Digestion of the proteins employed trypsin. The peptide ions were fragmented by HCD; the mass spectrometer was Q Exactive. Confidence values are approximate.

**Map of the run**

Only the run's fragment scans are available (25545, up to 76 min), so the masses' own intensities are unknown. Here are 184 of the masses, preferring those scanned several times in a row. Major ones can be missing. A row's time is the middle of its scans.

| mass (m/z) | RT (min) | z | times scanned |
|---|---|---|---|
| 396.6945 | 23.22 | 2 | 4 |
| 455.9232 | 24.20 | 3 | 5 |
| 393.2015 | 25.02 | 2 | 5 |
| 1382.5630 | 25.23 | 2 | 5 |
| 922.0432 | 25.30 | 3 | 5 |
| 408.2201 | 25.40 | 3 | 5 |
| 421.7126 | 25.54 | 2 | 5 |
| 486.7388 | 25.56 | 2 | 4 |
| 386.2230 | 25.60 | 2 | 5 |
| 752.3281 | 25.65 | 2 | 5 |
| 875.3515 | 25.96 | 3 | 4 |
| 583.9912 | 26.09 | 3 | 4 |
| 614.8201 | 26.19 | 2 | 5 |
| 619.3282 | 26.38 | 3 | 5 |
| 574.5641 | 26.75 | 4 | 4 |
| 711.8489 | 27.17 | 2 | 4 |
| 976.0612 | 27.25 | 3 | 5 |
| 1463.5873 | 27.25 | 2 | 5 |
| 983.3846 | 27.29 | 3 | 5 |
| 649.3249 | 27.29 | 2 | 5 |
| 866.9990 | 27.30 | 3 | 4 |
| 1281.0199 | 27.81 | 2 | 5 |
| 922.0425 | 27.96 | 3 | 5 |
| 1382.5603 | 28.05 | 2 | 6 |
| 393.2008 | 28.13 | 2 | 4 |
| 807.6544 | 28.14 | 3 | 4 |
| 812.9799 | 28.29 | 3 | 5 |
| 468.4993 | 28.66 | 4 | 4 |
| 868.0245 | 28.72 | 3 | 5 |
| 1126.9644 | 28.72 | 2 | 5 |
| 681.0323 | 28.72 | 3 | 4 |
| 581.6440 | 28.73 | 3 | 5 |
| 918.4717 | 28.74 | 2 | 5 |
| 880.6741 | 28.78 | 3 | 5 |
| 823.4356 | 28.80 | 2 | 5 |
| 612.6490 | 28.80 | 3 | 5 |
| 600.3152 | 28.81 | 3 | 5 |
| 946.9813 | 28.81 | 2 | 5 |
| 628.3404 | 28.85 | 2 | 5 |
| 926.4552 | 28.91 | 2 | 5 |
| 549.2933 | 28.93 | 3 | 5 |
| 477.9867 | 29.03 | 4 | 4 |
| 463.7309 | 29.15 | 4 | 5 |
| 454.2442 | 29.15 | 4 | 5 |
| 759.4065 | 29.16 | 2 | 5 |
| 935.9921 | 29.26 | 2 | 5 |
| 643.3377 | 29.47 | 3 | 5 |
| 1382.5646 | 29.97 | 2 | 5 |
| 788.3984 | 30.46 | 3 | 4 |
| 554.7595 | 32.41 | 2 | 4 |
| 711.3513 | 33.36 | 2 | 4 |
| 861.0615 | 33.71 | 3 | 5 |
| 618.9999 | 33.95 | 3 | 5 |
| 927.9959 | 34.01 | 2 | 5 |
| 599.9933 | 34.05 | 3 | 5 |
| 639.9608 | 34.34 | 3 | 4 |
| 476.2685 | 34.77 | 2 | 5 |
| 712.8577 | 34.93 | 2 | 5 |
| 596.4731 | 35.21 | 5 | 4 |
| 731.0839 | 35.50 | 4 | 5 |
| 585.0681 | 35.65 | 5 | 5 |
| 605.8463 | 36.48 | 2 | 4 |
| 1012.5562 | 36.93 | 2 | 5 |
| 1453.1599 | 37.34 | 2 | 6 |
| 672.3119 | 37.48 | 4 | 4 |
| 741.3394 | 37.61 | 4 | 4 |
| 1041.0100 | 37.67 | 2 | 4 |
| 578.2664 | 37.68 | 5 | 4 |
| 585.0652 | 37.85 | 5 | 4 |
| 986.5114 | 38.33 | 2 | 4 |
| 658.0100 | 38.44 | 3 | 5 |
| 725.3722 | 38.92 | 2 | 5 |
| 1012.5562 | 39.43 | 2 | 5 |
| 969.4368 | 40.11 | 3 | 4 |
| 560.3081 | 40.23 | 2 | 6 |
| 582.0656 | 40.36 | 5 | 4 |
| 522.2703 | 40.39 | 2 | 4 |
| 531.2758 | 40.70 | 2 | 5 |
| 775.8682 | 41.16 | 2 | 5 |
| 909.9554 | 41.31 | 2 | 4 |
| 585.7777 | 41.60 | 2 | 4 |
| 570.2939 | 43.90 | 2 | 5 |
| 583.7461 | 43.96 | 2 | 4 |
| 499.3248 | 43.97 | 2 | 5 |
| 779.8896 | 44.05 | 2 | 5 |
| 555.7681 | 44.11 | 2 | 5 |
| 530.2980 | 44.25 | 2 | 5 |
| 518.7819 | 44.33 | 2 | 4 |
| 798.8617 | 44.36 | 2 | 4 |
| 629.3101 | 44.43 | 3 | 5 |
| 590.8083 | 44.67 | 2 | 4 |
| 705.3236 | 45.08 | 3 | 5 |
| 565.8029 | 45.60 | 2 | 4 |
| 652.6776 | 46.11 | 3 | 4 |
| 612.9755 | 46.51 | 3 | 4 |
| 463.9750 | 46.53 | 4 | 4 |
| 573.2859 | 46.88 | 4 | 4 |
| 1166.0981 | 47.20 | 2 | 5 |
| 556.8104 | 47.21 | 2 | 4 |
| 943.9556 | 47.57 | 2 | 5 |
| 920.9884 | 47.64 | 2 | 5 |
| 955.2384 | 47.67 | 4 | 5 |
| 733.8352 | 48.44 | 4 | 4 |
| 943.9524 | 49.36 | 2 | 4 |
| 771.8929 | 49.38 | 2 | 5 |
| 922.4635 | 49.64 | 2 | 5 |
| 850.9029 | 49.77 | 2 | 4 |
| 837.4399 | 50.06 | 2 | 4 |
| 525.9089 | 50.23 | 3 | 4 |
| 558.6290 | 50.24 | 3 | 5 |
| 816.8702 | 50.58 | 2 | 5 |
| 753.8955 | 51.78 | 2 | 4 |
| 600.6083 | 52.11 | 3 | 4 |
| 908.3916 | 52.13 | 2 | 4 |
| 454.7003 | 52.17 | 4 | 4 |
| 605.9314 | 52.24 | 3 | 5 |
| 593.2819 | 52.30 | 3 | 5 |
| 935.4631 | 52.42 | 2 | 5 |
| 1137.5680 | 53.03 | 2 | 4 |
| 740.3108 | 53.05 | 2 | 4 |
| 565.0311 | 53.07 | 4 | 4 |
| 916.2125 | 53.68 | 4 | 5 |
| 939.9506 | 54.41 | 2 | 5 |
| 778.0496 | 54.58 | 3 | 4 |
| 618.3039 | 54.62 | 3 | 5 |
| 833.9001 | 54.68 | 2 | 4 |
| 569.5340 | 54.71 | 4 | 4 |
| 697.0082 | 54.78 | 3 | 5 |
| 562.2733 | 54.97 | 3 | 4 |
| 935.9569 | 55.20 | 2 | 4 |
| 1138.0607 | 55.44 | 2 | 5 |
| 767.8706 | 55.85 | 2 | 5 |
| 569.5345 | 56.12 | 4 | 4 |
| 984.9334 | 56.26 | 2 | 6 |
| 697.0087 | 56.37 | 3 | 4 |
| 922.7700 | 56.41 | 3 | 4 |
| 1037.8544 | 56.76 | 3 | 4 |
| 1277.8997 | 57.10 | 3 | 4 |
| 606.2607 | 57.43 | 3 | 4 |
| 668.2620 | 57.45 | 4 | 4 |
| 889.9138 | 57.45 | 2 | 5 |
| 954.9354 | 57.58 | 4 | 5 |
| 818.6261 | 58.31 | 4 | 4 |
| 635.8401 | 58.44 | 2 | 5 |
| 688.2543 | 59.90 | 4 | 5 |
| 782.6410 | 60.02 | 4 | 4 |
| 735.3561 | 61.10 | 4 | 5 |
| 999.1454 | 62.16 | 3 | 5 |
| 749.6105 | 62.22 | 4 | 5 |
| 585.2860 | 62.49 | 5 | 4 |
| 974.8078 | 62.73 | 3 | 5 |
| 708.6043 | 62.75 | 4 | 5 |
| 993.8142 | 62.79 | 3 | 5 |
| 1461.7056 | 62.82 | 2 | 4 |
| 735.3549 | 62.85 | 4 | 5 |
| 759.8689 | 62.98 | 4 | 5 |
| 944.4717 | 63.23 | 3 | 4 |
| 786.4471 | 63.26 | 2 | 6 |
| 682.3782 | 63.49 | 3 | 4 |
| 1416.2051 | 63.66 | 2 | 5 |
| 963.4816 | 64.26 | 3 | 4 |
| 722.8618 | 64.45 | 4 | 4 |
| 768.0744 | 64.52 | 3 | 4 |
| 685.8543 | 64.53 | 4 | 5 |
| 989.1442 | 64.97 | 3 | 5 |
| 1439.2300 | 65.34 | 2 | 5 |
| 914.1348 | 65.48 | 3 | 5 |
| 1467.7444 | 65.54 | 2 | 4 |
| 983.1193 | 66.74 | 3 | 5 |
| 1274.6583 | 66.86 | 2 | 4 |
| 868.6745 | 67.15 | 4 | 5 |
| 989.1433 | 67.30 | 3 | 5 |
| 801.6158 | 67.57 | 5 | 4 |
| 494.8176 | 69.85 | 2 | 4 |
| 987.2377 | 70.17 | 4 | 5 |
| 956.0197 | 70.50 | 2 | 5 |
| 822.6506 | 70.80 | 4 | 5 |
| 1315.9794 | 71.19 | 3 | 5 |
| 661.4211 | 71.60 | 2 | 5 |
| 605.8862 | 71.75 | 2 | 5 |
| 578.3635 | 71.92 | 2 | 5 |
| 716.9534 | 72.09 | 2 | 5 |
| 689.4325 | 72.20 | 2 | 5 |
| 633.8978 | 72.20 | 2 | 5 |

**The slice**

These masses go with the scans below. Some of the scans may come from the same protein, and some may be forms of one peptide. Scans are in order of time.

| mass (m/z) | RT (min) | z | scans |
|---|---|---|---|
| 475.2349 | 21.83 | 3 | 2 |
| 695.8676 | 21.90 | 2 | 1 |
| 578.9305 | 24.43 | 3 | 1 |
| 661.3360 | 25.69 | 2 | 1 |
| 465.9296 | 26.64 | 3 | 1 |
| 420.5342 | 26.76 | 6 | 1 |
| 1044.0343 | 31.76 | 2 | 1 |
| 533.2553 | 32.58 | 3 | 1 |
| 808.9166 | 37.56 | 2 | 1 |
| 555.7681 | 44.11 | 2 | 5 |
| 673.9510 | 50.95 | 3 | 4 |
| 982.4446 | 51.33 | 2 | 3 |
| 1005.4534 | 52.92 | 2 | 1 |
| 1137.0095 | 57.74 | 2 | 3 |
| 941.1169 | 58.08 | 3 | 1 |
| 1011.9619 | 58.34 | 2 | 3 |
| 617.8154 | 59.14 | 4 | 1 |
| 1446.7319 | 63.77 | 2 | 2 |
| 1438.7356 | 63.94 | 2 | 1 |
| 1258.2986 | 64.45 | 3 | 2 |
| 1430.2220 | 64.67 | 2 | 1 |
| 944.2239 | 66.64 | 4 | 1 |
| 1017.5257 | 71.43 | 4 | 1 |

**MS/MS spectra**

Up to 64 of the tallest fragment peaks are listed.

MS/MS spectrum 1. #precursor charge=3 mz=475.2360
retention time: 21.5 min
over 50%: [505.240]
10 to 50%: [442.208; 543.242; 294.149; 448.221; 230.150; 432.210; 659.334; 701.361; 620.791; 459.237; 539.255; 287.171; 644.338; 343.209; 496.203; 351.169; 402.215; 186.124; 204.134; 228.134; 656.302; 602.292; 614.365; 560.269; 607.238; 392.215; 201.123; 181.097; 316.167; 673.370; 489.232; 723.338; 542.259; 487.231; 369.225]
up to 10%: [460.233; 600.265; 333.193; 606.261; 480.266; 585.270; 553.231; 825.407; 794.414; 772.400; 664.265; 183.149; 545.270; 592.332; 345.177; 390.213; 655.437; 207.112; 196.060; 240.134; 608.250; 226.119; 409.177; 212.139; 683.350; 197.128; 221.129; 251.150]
Proposed peptide: KFNDPVVQSDM(+15.99)K (prob. 99%)
Identified fragments:
505.240	b4
294.149	y2
230.150	y2-CH4SO
432.210	y4-CH4SO
659.334	y6-CH4SO
701.361	b6
496.203	y4
602.292	b5
560.269	y5-CH4SO
607.238	y5-NH3
673.370	a6
723.338	y6
487.231	b4-H2O
460.233	y8^2+
606.261	y5-H2O
585.270	b5-NH3
345.177	y3-CH4SO
390.213	b3
409.177	y3
683.350	b6-H2O

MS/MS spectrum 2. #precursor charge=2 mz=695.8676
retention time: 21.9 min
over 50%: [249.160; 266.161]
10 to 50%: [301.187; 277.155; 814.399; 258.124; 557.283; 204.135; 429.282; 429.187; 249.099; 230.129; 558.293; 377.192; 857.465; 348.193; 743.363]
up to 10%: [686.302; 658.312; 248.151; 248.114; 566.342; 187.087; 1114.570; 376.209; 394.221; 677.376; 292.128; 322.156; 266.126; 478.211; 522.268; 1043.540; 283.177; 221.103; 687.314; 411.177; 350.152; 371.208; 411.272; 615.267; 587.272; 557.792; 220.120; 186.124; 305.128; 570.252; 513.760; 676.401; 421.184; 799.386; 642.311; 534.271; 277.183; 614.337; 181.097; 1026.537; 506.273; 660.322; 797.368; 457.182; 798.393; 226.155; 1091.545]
Proposed peptide: YIAWYQHKPGK (prob. 99%)
Identified fragments:
249.160	a2
266.161	int. HK
301.187	y3
277.155	b2
258.124	int. AW
557.283	int. YQHK
204.135	y2
429.282	y4
429.187	int. YQH
230.129	int. AW-CO
857.465	y7
348.193	b3
566.342	y5
1114.570	y9
394.221	int. QHK
677.376	y6-NH3
292.128	int. YQ
322.156	int. WY-CO
266.126	int. QH
478.211	int. WYQ
522.268	y8^2+
1043.540	y8
283.177	y3-H2O
350.152	int. WY
371.208	int. IAW
411.272	y4-H2O
615.267	int. WYQH
557.792	y9^2+
186.124	y2-H2O
513.760	y8-NH3^2+
421.184	int. AWY
534.271	b4
614.337	y10^2+
506.273	a4
226.155	int. KP

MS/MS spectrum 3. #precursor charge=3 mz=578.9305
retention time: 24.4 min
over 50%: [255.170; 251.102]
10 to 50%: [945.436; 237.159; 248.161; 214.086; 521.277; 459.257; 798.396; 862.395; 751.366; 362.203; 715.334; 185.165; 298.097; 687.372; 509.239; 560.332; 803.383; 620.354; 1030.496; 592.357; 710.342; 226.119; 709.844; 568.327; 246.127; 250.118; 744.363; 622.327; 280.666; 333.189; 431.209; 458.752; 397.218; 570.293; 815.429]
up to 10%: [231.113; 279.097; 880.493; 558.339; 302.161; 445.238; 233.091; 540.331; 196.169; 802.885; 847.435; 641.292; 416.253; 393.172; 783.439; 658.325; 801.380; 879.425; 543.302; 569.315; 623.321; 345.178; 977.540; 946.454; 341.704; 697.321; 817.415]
Proposed peptide: FM(+15.99)HC(+57.02)LPAFHNSETK (prob. 90%)
Identified fragments:
248.161	y2
862.395	y7
715.334	y6
1030.496	y9
231.113	b2-CH4SO
697.321	y6-H2O
Further peaks fit a co-eluting peptide: DYQELM(+15.99)NTK (2+, m/z 579.26): b2 279.097, y3 362.203, y4 509.239, y5 622.327, y6 751.366, y7 879.425

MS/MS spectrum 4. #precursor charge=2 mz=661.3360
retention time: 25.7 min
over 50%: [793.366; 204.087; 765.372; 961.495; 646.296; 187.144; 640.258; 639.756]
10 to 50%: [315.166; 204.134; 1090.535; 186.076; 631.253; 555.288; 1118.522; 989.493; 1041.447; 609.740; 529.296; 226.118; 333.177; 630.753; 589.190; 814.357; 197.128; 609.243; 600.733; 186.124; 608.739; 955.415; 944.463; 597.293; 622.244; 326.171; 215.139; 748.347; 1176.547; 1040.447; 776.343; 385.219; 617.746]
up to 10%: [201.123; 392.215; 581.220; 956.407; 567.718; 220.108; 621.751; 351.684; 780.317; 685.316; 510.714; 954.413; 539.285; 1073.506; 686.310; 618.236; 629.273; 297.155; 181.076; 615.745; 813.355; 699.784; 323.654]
Proposed peptide: RVETC(+57.02)FPVEGK (prob. 99%)
Identified fragments:
793.366	b6
765.372	a6
961.495	a8
646.296	b5
315.166	y3-H2O
204.134	y2
1090.535	a9
1118.522	b9
989.493	b8
529.296	y5
333.177	y3
186.124	y2-H2O
326.171	int. PVE
776.343	b6-NH3
385.219	b3
629.273	b5-NH3
323.654	b5^2+

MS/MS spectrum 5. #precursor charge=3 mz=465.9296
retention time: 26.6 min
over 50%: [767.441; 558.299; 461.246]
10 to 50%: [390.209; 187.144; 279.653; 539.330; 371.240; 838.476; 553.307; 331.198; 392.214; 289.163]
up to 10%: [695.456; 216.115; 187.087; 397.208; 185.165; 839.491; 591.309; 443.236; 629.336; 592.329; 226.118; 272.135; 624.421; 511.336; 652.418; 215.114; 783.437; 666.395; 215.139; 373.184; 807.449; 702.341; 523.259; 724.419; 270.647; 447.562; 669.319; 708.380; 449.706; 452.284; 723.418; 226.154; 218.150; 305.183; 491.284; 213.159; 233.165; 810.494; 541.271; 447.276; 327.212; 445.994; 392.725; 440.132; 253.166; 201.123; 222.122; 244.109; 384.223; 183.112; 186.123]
Proposed peptide: TLRPALN(+0.98)APATGGR (prob. 99%)
Identified fragments:
767.441	b7
558.299	y6
461.246	y5
390.209	y4
187.144	a2
279.653	y6^2+
539.330	b5
371.240	b3
838.476	b8
289.163	y3
397.208	int. PALN(+0.98)
443.236	y5-H2O
629.336	y7
272.135	y3-NH3
624.421	a6
511.336	a5
652.418	b6
215.114	y2-NH3
215.139	b2
373.184	y4-NH3
270.647	y6-H2O^2+
541.271	y6-NH3
222.122	y5-H2O^2+
384.223	b7^2+
186.123	b3^2+

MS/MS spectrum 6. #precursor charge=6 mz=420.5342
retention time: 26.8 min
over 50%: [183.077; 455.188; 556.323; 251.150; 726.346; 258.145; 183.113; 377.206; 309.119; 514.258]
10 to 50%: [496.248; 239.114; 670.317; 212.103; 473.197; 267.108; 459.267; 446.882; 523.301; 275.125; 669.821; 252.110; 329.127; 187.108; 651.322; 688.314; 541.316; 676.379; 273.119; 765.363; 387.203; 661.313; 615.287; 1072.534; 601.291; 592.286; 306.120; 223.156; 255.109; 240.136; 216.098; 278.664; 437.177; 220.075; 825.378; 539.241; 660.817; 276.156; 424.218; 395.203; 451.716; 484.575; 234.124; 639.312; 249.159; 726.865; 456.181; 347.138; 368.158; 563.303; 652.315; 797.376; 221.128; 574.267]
Proposed peptide: EAGNTFTC(+57.02)SVLHEGLHNHHTEK (prob. 99%)
Identified fragments:
183.077	b2-H2O
455.188	b5-H2O
258.145	y2-H2O
377.206	y3
514.258	y4
496.248	y4-H2O
670.317	y11^2+ isotope
473.197	b5
446.882	y11^3+
669.821	y11^2+
329.127	int. C(+57.02)SV-H2O
651.322	y5
273.119	int. GNT
765.363	y6
661.313	y11-NH3^2+
1072.534	y9
601.291	y10^2+
592.286	y10-H2O^2+
255.109	int. GNT-H2O
660.817	y11-H2O^2+
276.156	y2
451.716	y7^2+
484.575	y12^3+
347.138	int. C(+57.02)SV
368.158	int. HTE

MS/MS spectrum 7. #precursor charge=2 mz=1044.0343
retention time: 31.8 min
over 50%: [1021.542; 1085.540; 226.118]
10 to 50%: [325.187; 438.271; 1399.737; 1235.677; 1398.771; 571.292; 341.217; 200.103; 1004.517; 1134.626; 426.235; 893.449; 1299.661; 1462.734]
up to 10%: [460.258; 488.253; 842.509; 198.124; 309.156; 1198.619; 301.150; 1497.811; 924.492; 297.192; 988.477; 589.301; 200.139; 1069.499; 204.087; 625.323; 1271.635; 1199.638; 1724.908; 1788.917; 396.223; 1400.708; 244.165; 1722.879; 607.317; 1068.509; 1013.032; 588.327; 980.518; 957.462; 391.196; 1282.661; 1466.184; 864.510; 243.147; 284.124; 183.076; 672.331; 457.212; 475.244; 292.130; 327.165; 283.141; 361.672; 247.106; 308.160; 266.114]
Proposed peptide: AQTPQVYTIPPPREQM(+15.99)SK (prob. 90%)
Identified fragments:
1021.542	y9-CH4SO
1085.540	y9
325.187	int. PQV
1235.677	y11-CH4SO
200.103	b2
1134.626	y10-CH4SO
426.235	int. TPQV
1299.661	y11
1462.734	y12
309.156	int. QTP-H2O
1198.619	y10
301.150	b3
924.492	y8-CH4SO
988.477	y8
625.323	b6
607.317	b6-H2O
1068.509	y9-NH3
391.196	int. QVY
1282.661	y11-NH3
284.124	b3-NH3
183.076	b2-NH3
327.165	int. QTP
283.141	b3-H2O

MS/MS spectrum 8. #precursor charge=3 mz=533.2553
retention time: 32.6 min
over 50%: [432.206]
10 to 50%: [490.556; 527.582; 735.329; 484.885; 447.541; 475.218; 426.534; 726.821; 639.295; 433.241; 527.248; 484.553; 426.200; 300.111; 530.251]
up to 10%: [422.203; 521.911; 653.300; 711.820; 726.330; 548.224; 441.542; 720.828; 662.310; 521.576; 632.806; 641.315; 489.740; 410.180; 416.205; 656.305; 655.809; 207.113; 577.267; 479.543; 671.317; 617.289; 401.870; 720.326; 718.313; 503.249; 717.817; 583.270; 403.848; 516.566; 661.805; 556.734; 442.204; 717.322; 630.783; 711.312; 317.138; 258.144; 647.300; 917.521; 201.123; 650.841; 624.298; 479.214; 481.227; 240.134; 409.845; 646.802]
Proposed peptide: not identified

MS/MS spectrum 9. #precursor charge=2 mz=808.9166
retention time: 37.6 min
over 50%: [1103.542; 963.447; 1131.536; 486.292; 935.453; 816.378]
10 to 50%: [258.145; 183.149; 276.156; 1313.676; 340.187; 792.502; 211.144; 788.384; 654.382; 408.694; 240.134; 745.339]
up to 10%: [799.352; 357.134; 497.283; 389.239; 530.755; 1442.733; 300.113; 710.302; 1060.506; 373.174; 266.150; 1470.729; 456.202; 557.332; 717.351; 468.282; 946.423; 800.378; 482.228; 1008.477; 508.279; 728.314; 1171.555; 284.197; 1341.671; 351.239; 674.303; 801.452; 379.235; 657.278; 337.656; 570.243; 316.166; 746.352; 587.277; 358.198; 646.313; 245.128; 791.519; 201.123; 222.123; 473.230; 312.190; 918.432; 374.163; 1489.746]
Proposed peptide: (+57.02)-C(+57.02)RVNSAAFPAPIEK (prob. 55%)
Identified fragments:
1103.542	a10
963.447	b8
1131.536	b10
486.292	y4
935.453	a8
816.378	b7
258.145	y2-H2O
183.149	int. PI-CO
276.156	y2
1313.676	a12
340.187	int. PIE
211.144	int. PI
788.384	a7
654.382	y6
408.694	b7^2+
745.339	b6
799.352	b7-NH3
357.134	b2-NH3
389.239	y3
530.755	b9^2+
1060.506	b9
266.150	int. PAP
1470.729	b13
456.202	b3-NH3
557.332	y5
717.351	a6
468.282	y4-H2O
946.423	b8-NH3
482.228	b8^2+
508.279	int. PAPIE
728.314	b6-NH3
1341.671	b12
674.303	b5
801.452	y7
379.235	int. PAPI
657.278	b5-NH3
570.243	b4-NH3
316.166	int. AFP
587.277	b4
646.313	a5
245.128	int. FP
473.230	b3
374.163	b2

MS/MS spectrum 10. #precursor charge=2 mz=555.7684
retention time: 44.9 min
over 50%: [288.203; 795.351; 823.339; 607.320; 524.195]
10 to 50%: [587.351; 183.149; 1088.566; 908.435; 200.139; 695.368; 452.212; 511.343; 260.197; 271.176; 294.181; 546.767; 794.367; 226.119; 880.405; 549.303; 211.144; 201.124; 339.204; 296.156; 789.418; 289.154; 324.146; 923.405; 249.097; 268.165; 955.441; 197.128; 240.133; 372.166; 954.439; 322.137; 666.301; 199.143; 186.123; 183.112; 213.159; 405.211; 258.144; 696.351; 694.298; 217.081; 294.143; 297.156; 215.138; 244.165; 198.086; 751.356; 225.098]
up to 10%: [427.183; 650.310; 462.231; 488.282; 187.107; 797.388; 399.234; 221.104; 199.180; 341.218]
Proposed peptide: GLEWVAEIR with a potassium ion in place of a proton (+37.956 Da); the site is not settled (prob. 90%)
Identified fragments:
288.203	y2
823.339	b7
524.195	b4
587.351	y5
271.176	y2-NH3
294.181	y5^2+
546.767	precursor-H2O^2+
923.405	y7-NH3
666.301	a6
694.298	b6
488.282	y4
399.234	y3-H2O

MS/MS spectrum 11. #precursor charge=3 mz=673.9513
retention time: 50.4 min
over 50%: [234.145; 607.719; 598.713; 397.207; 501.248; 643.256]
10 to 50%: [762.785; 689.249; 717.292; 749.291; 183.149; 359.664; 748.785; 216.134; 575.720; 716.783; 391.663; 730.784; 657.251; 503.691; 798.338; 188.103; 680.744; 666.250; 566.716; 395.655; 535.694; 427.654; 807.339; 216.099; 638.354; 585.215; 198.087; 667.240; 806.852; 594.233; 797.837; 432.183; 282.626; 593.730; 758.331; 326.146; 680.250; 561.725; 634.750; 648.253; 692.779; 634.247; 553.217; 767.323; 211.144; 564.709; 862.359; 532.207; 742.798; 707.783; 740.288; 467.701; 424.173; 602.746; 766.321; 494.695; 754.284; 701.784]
Proposed peptide: NTQPIM(+15.99)DTDGSYFVYSK plus a calcium ion in place of two protons (+37.947 Da), site not determined (prob. 40%)
Identified fragments:
234.145	y2
397.207	y3
216.134	y2-H2O
798.338	b7-H2O
188.103	a2
216.099	b2
198.087	b2-H2O
594.233	y10-NH3^2+
593.730	y10-H2O^2+
326.146	b3-H2O
602.746	y10^2+

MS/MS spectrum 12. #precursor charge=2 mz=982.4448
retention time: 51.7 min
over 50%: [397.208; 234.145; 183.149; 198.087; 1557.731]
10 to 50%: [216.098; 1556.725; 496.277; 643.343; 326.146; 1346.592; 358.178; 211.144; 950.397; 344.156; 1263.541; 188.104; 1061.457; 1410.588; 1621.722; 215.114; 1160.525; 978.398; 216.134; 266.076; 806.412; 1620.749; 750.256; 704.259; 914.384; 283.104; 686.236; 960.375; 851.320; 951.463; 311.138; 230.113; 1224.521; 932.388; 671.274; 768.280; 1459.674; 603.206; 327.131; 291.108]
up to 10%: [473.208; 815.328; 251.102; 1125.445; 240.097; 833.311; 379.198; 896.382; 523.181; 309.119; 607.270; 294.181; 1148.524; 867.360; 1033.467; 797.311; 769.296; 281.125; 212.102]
Proposed peptide: NTQPIM(+15.99)DTD(-18.01)GSYFVYSK (prob. 50%) or NTQPIM(+15.99)DT(-18.01)DGSYFVYSK (prob. 20%) or NTQPIM(+15.99)DTDGS(-18.01)YFVYSK (prob. 15%) or NTQPIM(+15.99)D(-18.01)TDGSYFVYSK (prob. 10%)
The fragments leave the site open.
Identified fragments for the leading candidate:
397.208	y3
234.145	y2
183.149	int. PI-CO
198.087	b2-H2O
1557.731	y14-CH4SO isotope
216.098	b2
1556.725	y14-CH4SO
496.277	y4
643.343	y5
326.146	b3-H2O
1346.592	y12-CH4SO
358.178	int. PIM(+15.99)
211.144	int. PI
344.156	b3
1263.541	y11
188.104	a2
1410.588	y12
216.134	y2-H2O
806.412	y6
311.138	int. YF
230.113	int. TQ
671.274	int. PIM(+15.99)DTD(-18.01)
1459.674	y13-CH4SO
327.131	b3-NH3
473.208	int. PIM(+15.99)D
251.102	int. SY
379.198	y3-H2O
1148.524	y10
212.102	int. TQ-H2O

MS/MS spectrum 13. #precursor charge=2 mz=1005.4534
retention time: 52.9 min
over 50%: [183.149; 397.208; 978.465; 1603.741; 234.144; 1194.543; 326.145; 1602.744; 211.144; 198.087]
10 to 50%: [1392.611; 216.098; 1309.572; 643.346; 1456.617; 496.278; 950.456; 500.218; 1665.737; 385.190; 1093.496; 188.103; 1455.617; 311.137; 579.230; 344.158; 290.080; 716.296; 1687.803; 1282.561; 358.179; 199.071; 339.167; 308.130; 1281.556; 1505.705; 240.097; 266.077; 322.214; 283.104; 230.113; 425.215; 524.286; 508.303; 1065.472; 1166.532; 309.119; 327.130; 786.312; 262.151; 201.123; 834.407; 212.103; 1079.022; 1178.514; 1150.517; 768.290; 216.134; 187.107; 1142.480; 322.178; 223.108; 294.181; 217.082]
Proposed peptide: NTQPIM(+15.99)DTDGS(+27.99)YFVYSK (prob. 75%) or NTQPIM(+15.99)DT(+27.99)DGSYFVYSK (prob. 10%)
The fragments leave the site open.
Identified fragments for the leading candidate:
397.208	y3
978.465	y8
1603.741	y14-CH4SO isotope
234.144	y2
1194.543	y10
326.145	b3-H2O
1602.744	y14-CH4SO
198.087	b2-H2O
216.098	b2
1309.572	y11
643.346	y5
1456.617	y12
496.278	y4
1093.496	y9
188.103	a2
344.158	b3
358.179	int. PIM(+15.99)
199.071	b2-NH3
327.130	b3-NH3
216.134	y2-H2O

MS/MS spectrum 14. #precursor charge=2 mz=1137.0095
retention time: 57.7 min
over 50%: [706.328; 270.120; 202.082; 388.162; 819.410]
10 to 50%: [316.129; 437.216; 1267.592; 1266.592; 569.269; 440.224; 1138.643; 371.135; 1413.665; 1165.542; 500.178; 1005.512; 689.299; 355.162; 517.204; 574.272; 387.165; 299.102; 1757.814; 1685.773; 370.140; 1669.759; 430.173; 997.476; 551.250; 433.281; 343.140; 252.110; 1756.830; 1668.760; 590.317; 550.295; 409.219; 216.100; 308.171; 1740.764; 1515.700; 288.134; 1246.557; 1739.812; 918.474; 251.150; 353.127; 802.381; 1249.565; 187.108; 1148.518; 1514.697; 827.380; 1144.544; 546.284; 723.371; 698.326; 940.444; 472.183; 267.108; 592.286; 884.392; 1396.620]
Proposed peptide: SNWEAGNTFTC(+57.02)SVLHEGLHN (prob. 99%)
Identified fragments:
706.328	y6
270.120	y2
202.082	b2
388.162	b3
819.410	y7
316.129	int. WE
437.216	int. LHEG
1267.592	y11 isotope
1266.592	y11
569.269	y5
440.224	y4
371.135	b3-NH3
1413.665	y12
1165.542	y10
500.178	b4-NH3
1005.512	y9
689.299	y6-NH3
517.204	b4
574.272	y10-H2O^2+
387.165	int. WEA
1685.773	y15
1669.759	y15-NH3 isotope
430.173	int. NWE
252.110	y2-H2O
1668.760	y15-NH3
216.100	int. NT
308.171	int. GLH
1515.700	y13 isotope
288.134	int. WE-CO
918.474	y8
251.150	int. LH
802.381	y7-NH3
1249.565	y11-NH3
187.108	int. SV
1148.518	y10-NH3
1514.697	y13
698.326	y12-H2O^2+
267.108	int. HE
1396.620	y12-NH3

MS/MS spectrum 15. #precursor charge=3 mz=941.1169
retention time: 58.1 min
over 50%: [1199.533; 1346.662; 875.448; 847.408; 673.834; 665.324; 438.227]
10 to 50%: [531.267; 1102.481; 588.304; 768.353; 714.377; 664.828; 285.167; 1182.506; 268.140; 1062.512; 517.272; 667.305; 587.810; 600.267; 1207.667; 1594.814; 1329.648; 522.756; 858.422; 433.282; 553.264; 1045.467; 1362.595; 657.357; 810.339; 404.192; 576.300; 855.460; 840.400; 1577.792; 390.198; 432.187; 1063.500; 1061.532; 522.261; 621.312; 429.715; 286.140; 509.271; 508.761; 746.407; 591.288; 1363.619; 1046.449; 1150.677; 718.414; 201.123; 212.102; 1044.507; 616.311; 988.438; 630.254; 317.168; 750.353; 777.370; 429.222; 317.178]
Proposed peptide: QRPGHGLEWIGDIYPGGGYTNYNEK (prob. 99%)
Identified fragments:
1199.533	y11
1346.662	b12
875.448	b8
673.834	b12^2+
665.324	b12-NH3^2+
438.227	b8^2+
531.267	b9^2+
1102.481	y10
768.353	y6
664.828	b12-H2O^2+
285.167	b2
1182.506	y11-NH3
268.140	b2-NH3
667.305	y5
587.810	b10^2+
600.267	y11^2+
522.756	b9-NH3^2+
858.422	b8-NH3
553.264	y4
1045.467	y9
1362.595	y12
576.300	b5
390.198	y3
432.187	int. PGGGY
1061.532	b9
522.261	b9-H2O^2+
429.715	b8-NH3^2+
286.140	int. IGD
746.407	b7
591.288	int. PGHGLE
718.414	a7
212.102	int. PGG
1044.507	b9-NH3
988.438	y8
317.168	b6^2+
429.222	b8-H2O^2+

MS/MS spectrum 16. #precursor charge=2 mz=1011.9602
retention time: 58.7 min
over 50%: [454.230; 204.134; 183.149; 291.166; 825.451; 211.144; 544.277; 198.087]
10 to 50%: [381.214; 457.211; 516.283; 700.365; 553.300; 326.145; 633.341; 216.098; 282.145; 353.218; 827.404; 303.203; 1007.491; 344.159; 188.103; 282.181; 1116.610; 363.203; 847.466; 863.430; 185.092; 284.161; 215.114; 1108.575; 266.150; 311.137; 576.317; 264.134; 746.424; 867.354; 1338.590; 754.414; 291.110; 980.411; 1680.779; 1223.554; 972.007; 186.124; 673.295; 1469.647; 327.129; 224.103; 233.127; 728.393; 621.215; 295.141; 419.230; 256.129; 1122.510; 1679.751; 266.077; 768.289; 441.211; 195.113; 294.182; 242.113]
Proposed peptide: unknown

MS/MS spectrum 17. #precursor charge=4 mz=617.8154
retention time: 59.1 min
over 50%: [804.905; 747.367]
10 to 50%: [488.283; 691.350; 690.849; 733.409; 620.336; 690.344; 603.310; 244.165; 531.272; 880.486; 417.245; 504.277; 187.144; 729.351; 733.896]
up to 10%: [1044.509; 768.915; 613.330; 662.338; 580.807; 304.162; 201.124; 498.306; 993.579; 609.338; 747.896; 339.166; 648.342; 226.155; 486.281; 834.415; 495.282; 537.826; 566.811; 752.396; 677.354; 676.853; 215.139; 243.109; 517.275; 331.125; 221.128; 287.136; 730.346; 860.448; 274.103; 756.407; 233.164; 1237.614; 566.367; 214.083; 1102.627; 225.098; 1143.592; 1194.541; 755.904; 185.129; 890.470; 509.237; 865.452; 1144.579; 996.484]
Proposed peptide: LLRDDRYEVYGLDIGSDAIER (prob. 99%)
Identified fragments:
804.905	b13^2+
747.367	y7
488.283	y4
691.350	b11^2+ isotope
690.849	b11^2+
690.344	y6
603.310	y5
531.272	b8^2+
417.245	y3
729.351	y7-H2O
1044.509	b8-NH3
613.330	b5
662.338	b10^2+
580.807	b9^2+
304.162	y2
498.306	b4
331.125	int. GSDA
287.136	y2-NH3
860.448	y8
274.103	int. SDA
185.129	int. AI

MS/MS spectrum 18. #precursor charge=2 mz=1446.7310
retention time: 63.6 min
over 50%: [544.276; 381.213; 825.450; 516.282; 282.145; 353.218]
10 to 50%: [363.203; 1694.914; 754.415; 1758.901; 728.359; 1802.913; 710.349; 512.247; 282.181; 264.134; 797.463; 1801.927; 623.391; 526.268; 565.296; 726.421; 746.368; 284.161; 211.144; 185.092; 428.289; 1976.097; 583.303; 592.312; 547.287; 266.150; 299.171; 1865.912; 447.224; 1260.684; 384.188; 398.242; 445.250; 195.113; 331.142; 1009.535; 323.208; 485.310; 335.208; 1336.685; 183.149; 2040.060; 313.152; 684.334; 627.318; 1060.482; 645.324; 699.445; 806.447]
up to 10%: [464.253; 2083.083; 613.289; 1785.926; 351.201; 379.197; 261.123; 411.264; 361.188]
Proposed peptide: no peptide assigned

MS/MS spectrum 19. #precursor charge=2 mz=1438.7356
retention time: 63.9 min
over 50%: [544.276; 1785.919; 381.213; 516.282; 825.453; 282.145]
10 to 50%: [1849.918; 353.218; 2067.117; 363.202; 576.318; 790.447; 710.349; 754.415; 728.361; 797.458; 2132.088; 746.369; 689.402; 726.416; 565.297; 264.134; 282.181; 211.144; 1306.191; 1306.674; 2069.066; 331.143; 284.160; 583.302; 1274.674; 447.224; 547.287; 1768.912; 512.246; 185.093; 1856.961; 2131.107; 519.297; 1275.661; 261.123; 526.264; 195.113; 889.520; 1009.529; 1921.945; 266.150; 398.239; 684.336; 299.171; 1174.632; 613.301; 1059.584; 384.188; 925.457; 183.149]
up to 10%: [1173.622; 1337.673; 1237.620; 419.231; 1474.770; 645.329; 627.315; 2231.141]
Proposed peptide: TTPPSVYPLAPGSAAQTNSM(+15.99)VTLGC(+57.02)LVK (prob. 90%)
Identified fragments:
544.276	int. PPSVY
1785.919	y18-CH4SO
381.213	int. PPSV
282.145	b3-H2O
1849.918	y18
576.318	y5
790.447	y7
728.361	b7-H2O
746.369	b7
689.402	y6
565.297	b6-H2O
282.181	int. PLA
331.143	int. LGC(+57.02)
284.160	int. PSV
583.302	b6
1274.674	y12-CH4SO
447.224	int. PSVY
512.246	int. PGSAAQ
185.093	b2-H2O
1856.961	y19-CH4SO
2131.107	y21
519.297	y4
889.520	y8
1009.529	b10-H2O
266.150	int. PSV-H2O
1174.632	y11-CH4SO isotope
1059.584	y10-CH4SO
384.188	int. PGSAA
925.457	y18^2+
1173.622	y11-CH4SO
1337.673	y26^2+
1237.620	y11

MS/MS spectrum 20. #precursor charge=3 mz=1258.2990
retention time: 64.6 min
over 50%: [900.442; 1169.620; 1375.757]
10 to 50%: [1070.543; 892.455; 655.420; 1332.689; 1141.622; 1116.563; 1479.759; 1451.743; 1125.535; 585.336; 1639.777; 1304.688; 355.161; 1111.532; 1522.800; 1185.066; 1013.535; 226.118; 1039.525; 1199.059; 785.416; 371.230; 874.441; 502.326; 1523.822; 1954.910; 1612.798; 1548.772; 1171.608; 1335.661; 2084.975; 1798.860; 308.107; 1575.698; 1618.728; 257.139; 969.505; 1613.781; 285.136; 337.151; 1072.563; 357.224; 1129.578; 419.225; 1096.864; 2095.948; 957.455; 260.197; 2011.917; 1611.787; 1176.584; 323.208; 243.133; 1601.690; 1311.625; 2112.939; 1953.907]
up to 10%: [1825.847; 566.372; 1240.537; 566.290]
Proposed peptide: ISRMEAEDLGIYFC(+57.02)SQTTHVPWTFGGGTKLEIK at M+1 (prob. 60%)
Identified fragments:
371.230	y3-H2O
502.326	y4
1335.661	y23^2+
2084.975	b18-H2O
357.224	b3
260.197	y2
1311.625	b22^2+

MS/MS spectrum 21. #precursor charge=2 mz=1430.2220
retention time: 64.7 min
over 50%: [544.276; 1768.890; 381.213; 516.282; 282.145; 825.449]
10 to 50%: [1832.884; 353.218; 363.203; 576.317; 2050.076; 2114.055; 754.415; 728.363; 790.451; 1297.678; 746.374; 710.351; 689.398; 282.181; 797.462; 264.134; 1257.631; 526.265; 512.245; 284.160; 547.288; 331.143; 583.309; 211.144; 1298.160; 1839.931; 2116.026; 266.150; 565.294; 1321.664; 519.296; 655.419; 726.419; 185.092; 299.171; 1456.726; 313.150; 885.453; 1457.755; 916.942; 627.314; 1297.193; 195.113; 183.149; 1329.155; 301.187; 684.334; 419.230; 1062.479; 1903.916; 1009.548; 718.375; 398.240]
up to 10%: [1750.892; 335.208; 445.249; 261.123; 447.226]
Proposed peptide: TTPPSVYPLAPGSAAQTN(-17.03)SM(+15.99)VTLGC(+57.02)LVK (prob. 30%) or TTPPSVYPLAPGSAAQ(-17.03)TNSM(+15.99)VTLGC(+57.02)LVK (prob. 5%)
The fragments leave the site open.
Identified fragments for the leading candidate:
544.276	int. PPSVY
1768.890	y18-CH4SO
381.213	int. PPSV
282.145	b3-H2O
1832.884	y18
576.317	y5
2114.055	y21
728.363	b7-H2O
790.451	y7
746.374	b7
689.398	y6
282.181	int. PLA
512.245	int. PGSAAQ
284.160	int. PSV
331.143	int. LGC(+57.02)
583.309	b6
1839.931	y19-CH4SO
266.150	int. PSV-H2O
565.294	b6-H2O
1321.664	y12
519.296	y4
185.092	b2-H2O
313.150	int. APGS
916.942	y18^2+
1329.155	y26^2+
1903.916	y19
1009.548	b10-H2O
718.375	a7
447.226	int. PSVY

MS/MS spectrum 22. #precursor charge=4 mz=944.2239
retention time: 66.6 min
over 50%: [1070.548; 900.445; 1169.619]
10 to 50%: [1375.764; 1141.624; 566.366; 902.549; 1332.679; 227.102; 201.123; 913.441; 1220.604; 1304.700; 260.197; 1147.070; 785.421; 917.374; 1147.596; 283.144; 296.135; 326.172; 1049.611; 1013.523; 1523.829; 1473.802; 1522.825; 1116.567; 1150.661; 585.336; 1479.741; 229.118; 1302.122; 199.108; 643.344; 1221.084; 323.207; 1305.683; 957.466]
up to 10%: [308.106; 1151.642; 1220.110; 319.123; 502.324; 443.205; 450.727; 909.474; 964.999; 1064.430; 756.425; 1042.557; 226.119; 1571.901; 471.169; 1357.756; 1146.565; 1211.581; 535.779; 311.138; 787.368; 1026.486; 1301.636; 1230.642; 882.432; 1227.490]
Proposed peptide: ISRMEAEDLGIYFC(+57.02)SQTTHVPWTFGGGTKLEIK at M+2 (prob. 60%)
Identified fragments:
902.549	y9
201.123	b2
260.197	y2
1049.611	y10
1150.661	y11
957.466	b24^3+
502.324	y4

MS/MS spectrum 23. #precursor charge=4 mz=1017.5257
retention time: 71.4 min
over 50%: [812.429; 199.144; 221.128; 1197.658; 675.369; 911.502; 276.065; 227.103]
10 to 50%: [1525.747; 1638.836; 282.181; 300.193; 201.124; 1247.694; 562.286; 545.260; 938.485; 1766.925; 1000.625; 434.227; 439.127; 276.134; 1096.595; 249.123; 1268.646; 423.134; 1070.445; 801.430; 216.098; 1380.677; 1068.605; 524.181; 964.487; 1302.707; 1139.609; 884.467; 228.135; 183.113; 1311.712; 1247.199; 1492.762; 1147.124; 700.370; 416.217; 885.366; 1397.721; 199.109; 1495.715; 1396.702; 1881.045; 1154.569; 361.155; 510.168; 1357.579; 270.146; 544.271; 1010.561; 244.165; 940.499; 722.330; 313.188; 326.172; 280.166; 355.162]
Proposed peptide: VVTFC(+57.02)DYAQNTFQVTTGGVVLKLEQEEVVHLQATDK (prob. 90%)
Identified fragments:
812.429	y7
199.144	b2
221.128	int. TF-CO
1197.658	y22^2+
675.369	y6
911.502	y8
276.065	int. C(+57.02)D
1525.747	y13
1638.836	y14
282.181	b3-H2O
300.193	b3
201.124	int. VT
1247.694	y23^2+ isotope
562.286	y5
545.260	y5-NH3
1766.925	y15
434.227	y4
439.127	int. C(+57.02)DY
276.134	int. FQ
1096.595	y20^2+
249.123	int. TF
1268.646	y11
423.134	int. FC(+57.02)D
216.098	int. NT
524.181	int. TFC(+57.02)D
1302.707	y24-NH3^2+
1139.609	y10
228.135	int. QV
183.113	int. VT-H2O
1247.199	y23^2+
1147.124	y21^2+
416.217	y4-H2O
885.366	b7
1396.702	y12
510.168	int. C(+57.02)DYA
544.271	y5-H2O
1010.561	y9
940.499	y16^2+
722.330	b6
313.188	int. LQA

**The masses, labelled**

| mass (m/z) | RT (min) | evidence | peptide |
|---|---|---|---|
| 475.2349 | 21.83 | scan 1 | KFNDPVVQSDM(+15.99)K |
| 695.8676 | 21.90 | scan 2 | YIAWYQHKPGK |
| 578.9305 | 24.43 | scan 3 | FM(+15.99)HC(+57.02)LPAFHNSETK |
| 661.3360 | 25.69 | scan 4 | RVETC(+57.02)FPVEGK |
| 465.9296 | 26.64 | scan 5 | TLRPALN(+0.98)APATGGR |
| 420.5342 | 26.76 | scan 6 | EAGNTFTC(+57.02)SVLHEGLHNHHTEK |
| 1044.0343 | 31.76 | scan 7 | AQTPQVYTIPPPREQM(+15.99)SK |
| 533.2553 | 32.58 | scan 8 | unassigned |
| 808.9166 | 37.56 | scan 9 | (+57.02)-C(+57.02)RVNSAAFPAPIEK (uncertain) |
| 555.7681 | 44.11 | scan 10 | GLEWVAEIR, carrying a potassium ion in place of a proton (+37.956 Da) at an undetermined site |
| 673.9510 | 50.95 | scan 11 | NTQPIM(+15.99)DTDGSYFVYSK, carrying a calcium ion in place of two protons (+37.947 Da) at an undetermined site (only a guess) |
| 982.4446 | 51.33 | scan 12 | NTQPIM(+15.99)DTD(-18.01)GSYFVYSK (site uncertain) |
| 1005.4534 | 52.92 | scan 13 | NTQPIM(+15.99)DTDGS(+27.99)YFVYSK (site uncertain) |
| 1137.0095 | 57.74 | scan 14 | SNWEAGNTFTC(+57.02)SVLHEGLHN |
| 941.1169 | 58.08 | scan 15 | QRPGHGLEWIGDIYPGGGYTNYNEK |
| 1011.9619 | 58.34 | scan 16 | unassigned |
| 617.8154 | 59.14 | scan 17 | LLRDDRYEVYGLDIGSDAIER |
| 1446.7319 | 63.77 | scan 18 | unassigned |
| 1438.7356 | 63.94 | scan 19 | TTPPSVYPLAPGSAAQTNSM(+15.99)VTLGC(+57.02)LVK |
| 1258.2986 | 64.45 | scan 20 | ISRMEAEDLGIYFC(+57.02)SQTTHVPWTFGGGTKLEIK at M+1 (uncertain) |
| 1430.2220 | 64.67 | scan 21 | TTPPSVYPLAPGSAAQTN(-17.03)SM(+15.99)VTLGC(+57.02)LVK (only a guess) |
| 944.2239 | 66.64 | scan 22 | ISRMEAEDLGIYFC(+57.02)SQTTHVPWTFGGGTKLEIK at M+2 (uncertain) |
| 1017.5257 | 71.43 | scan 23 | VVTFC(+57.02)DYAQNTFQVTTGGVVLKLEQEEVVHLQATDK |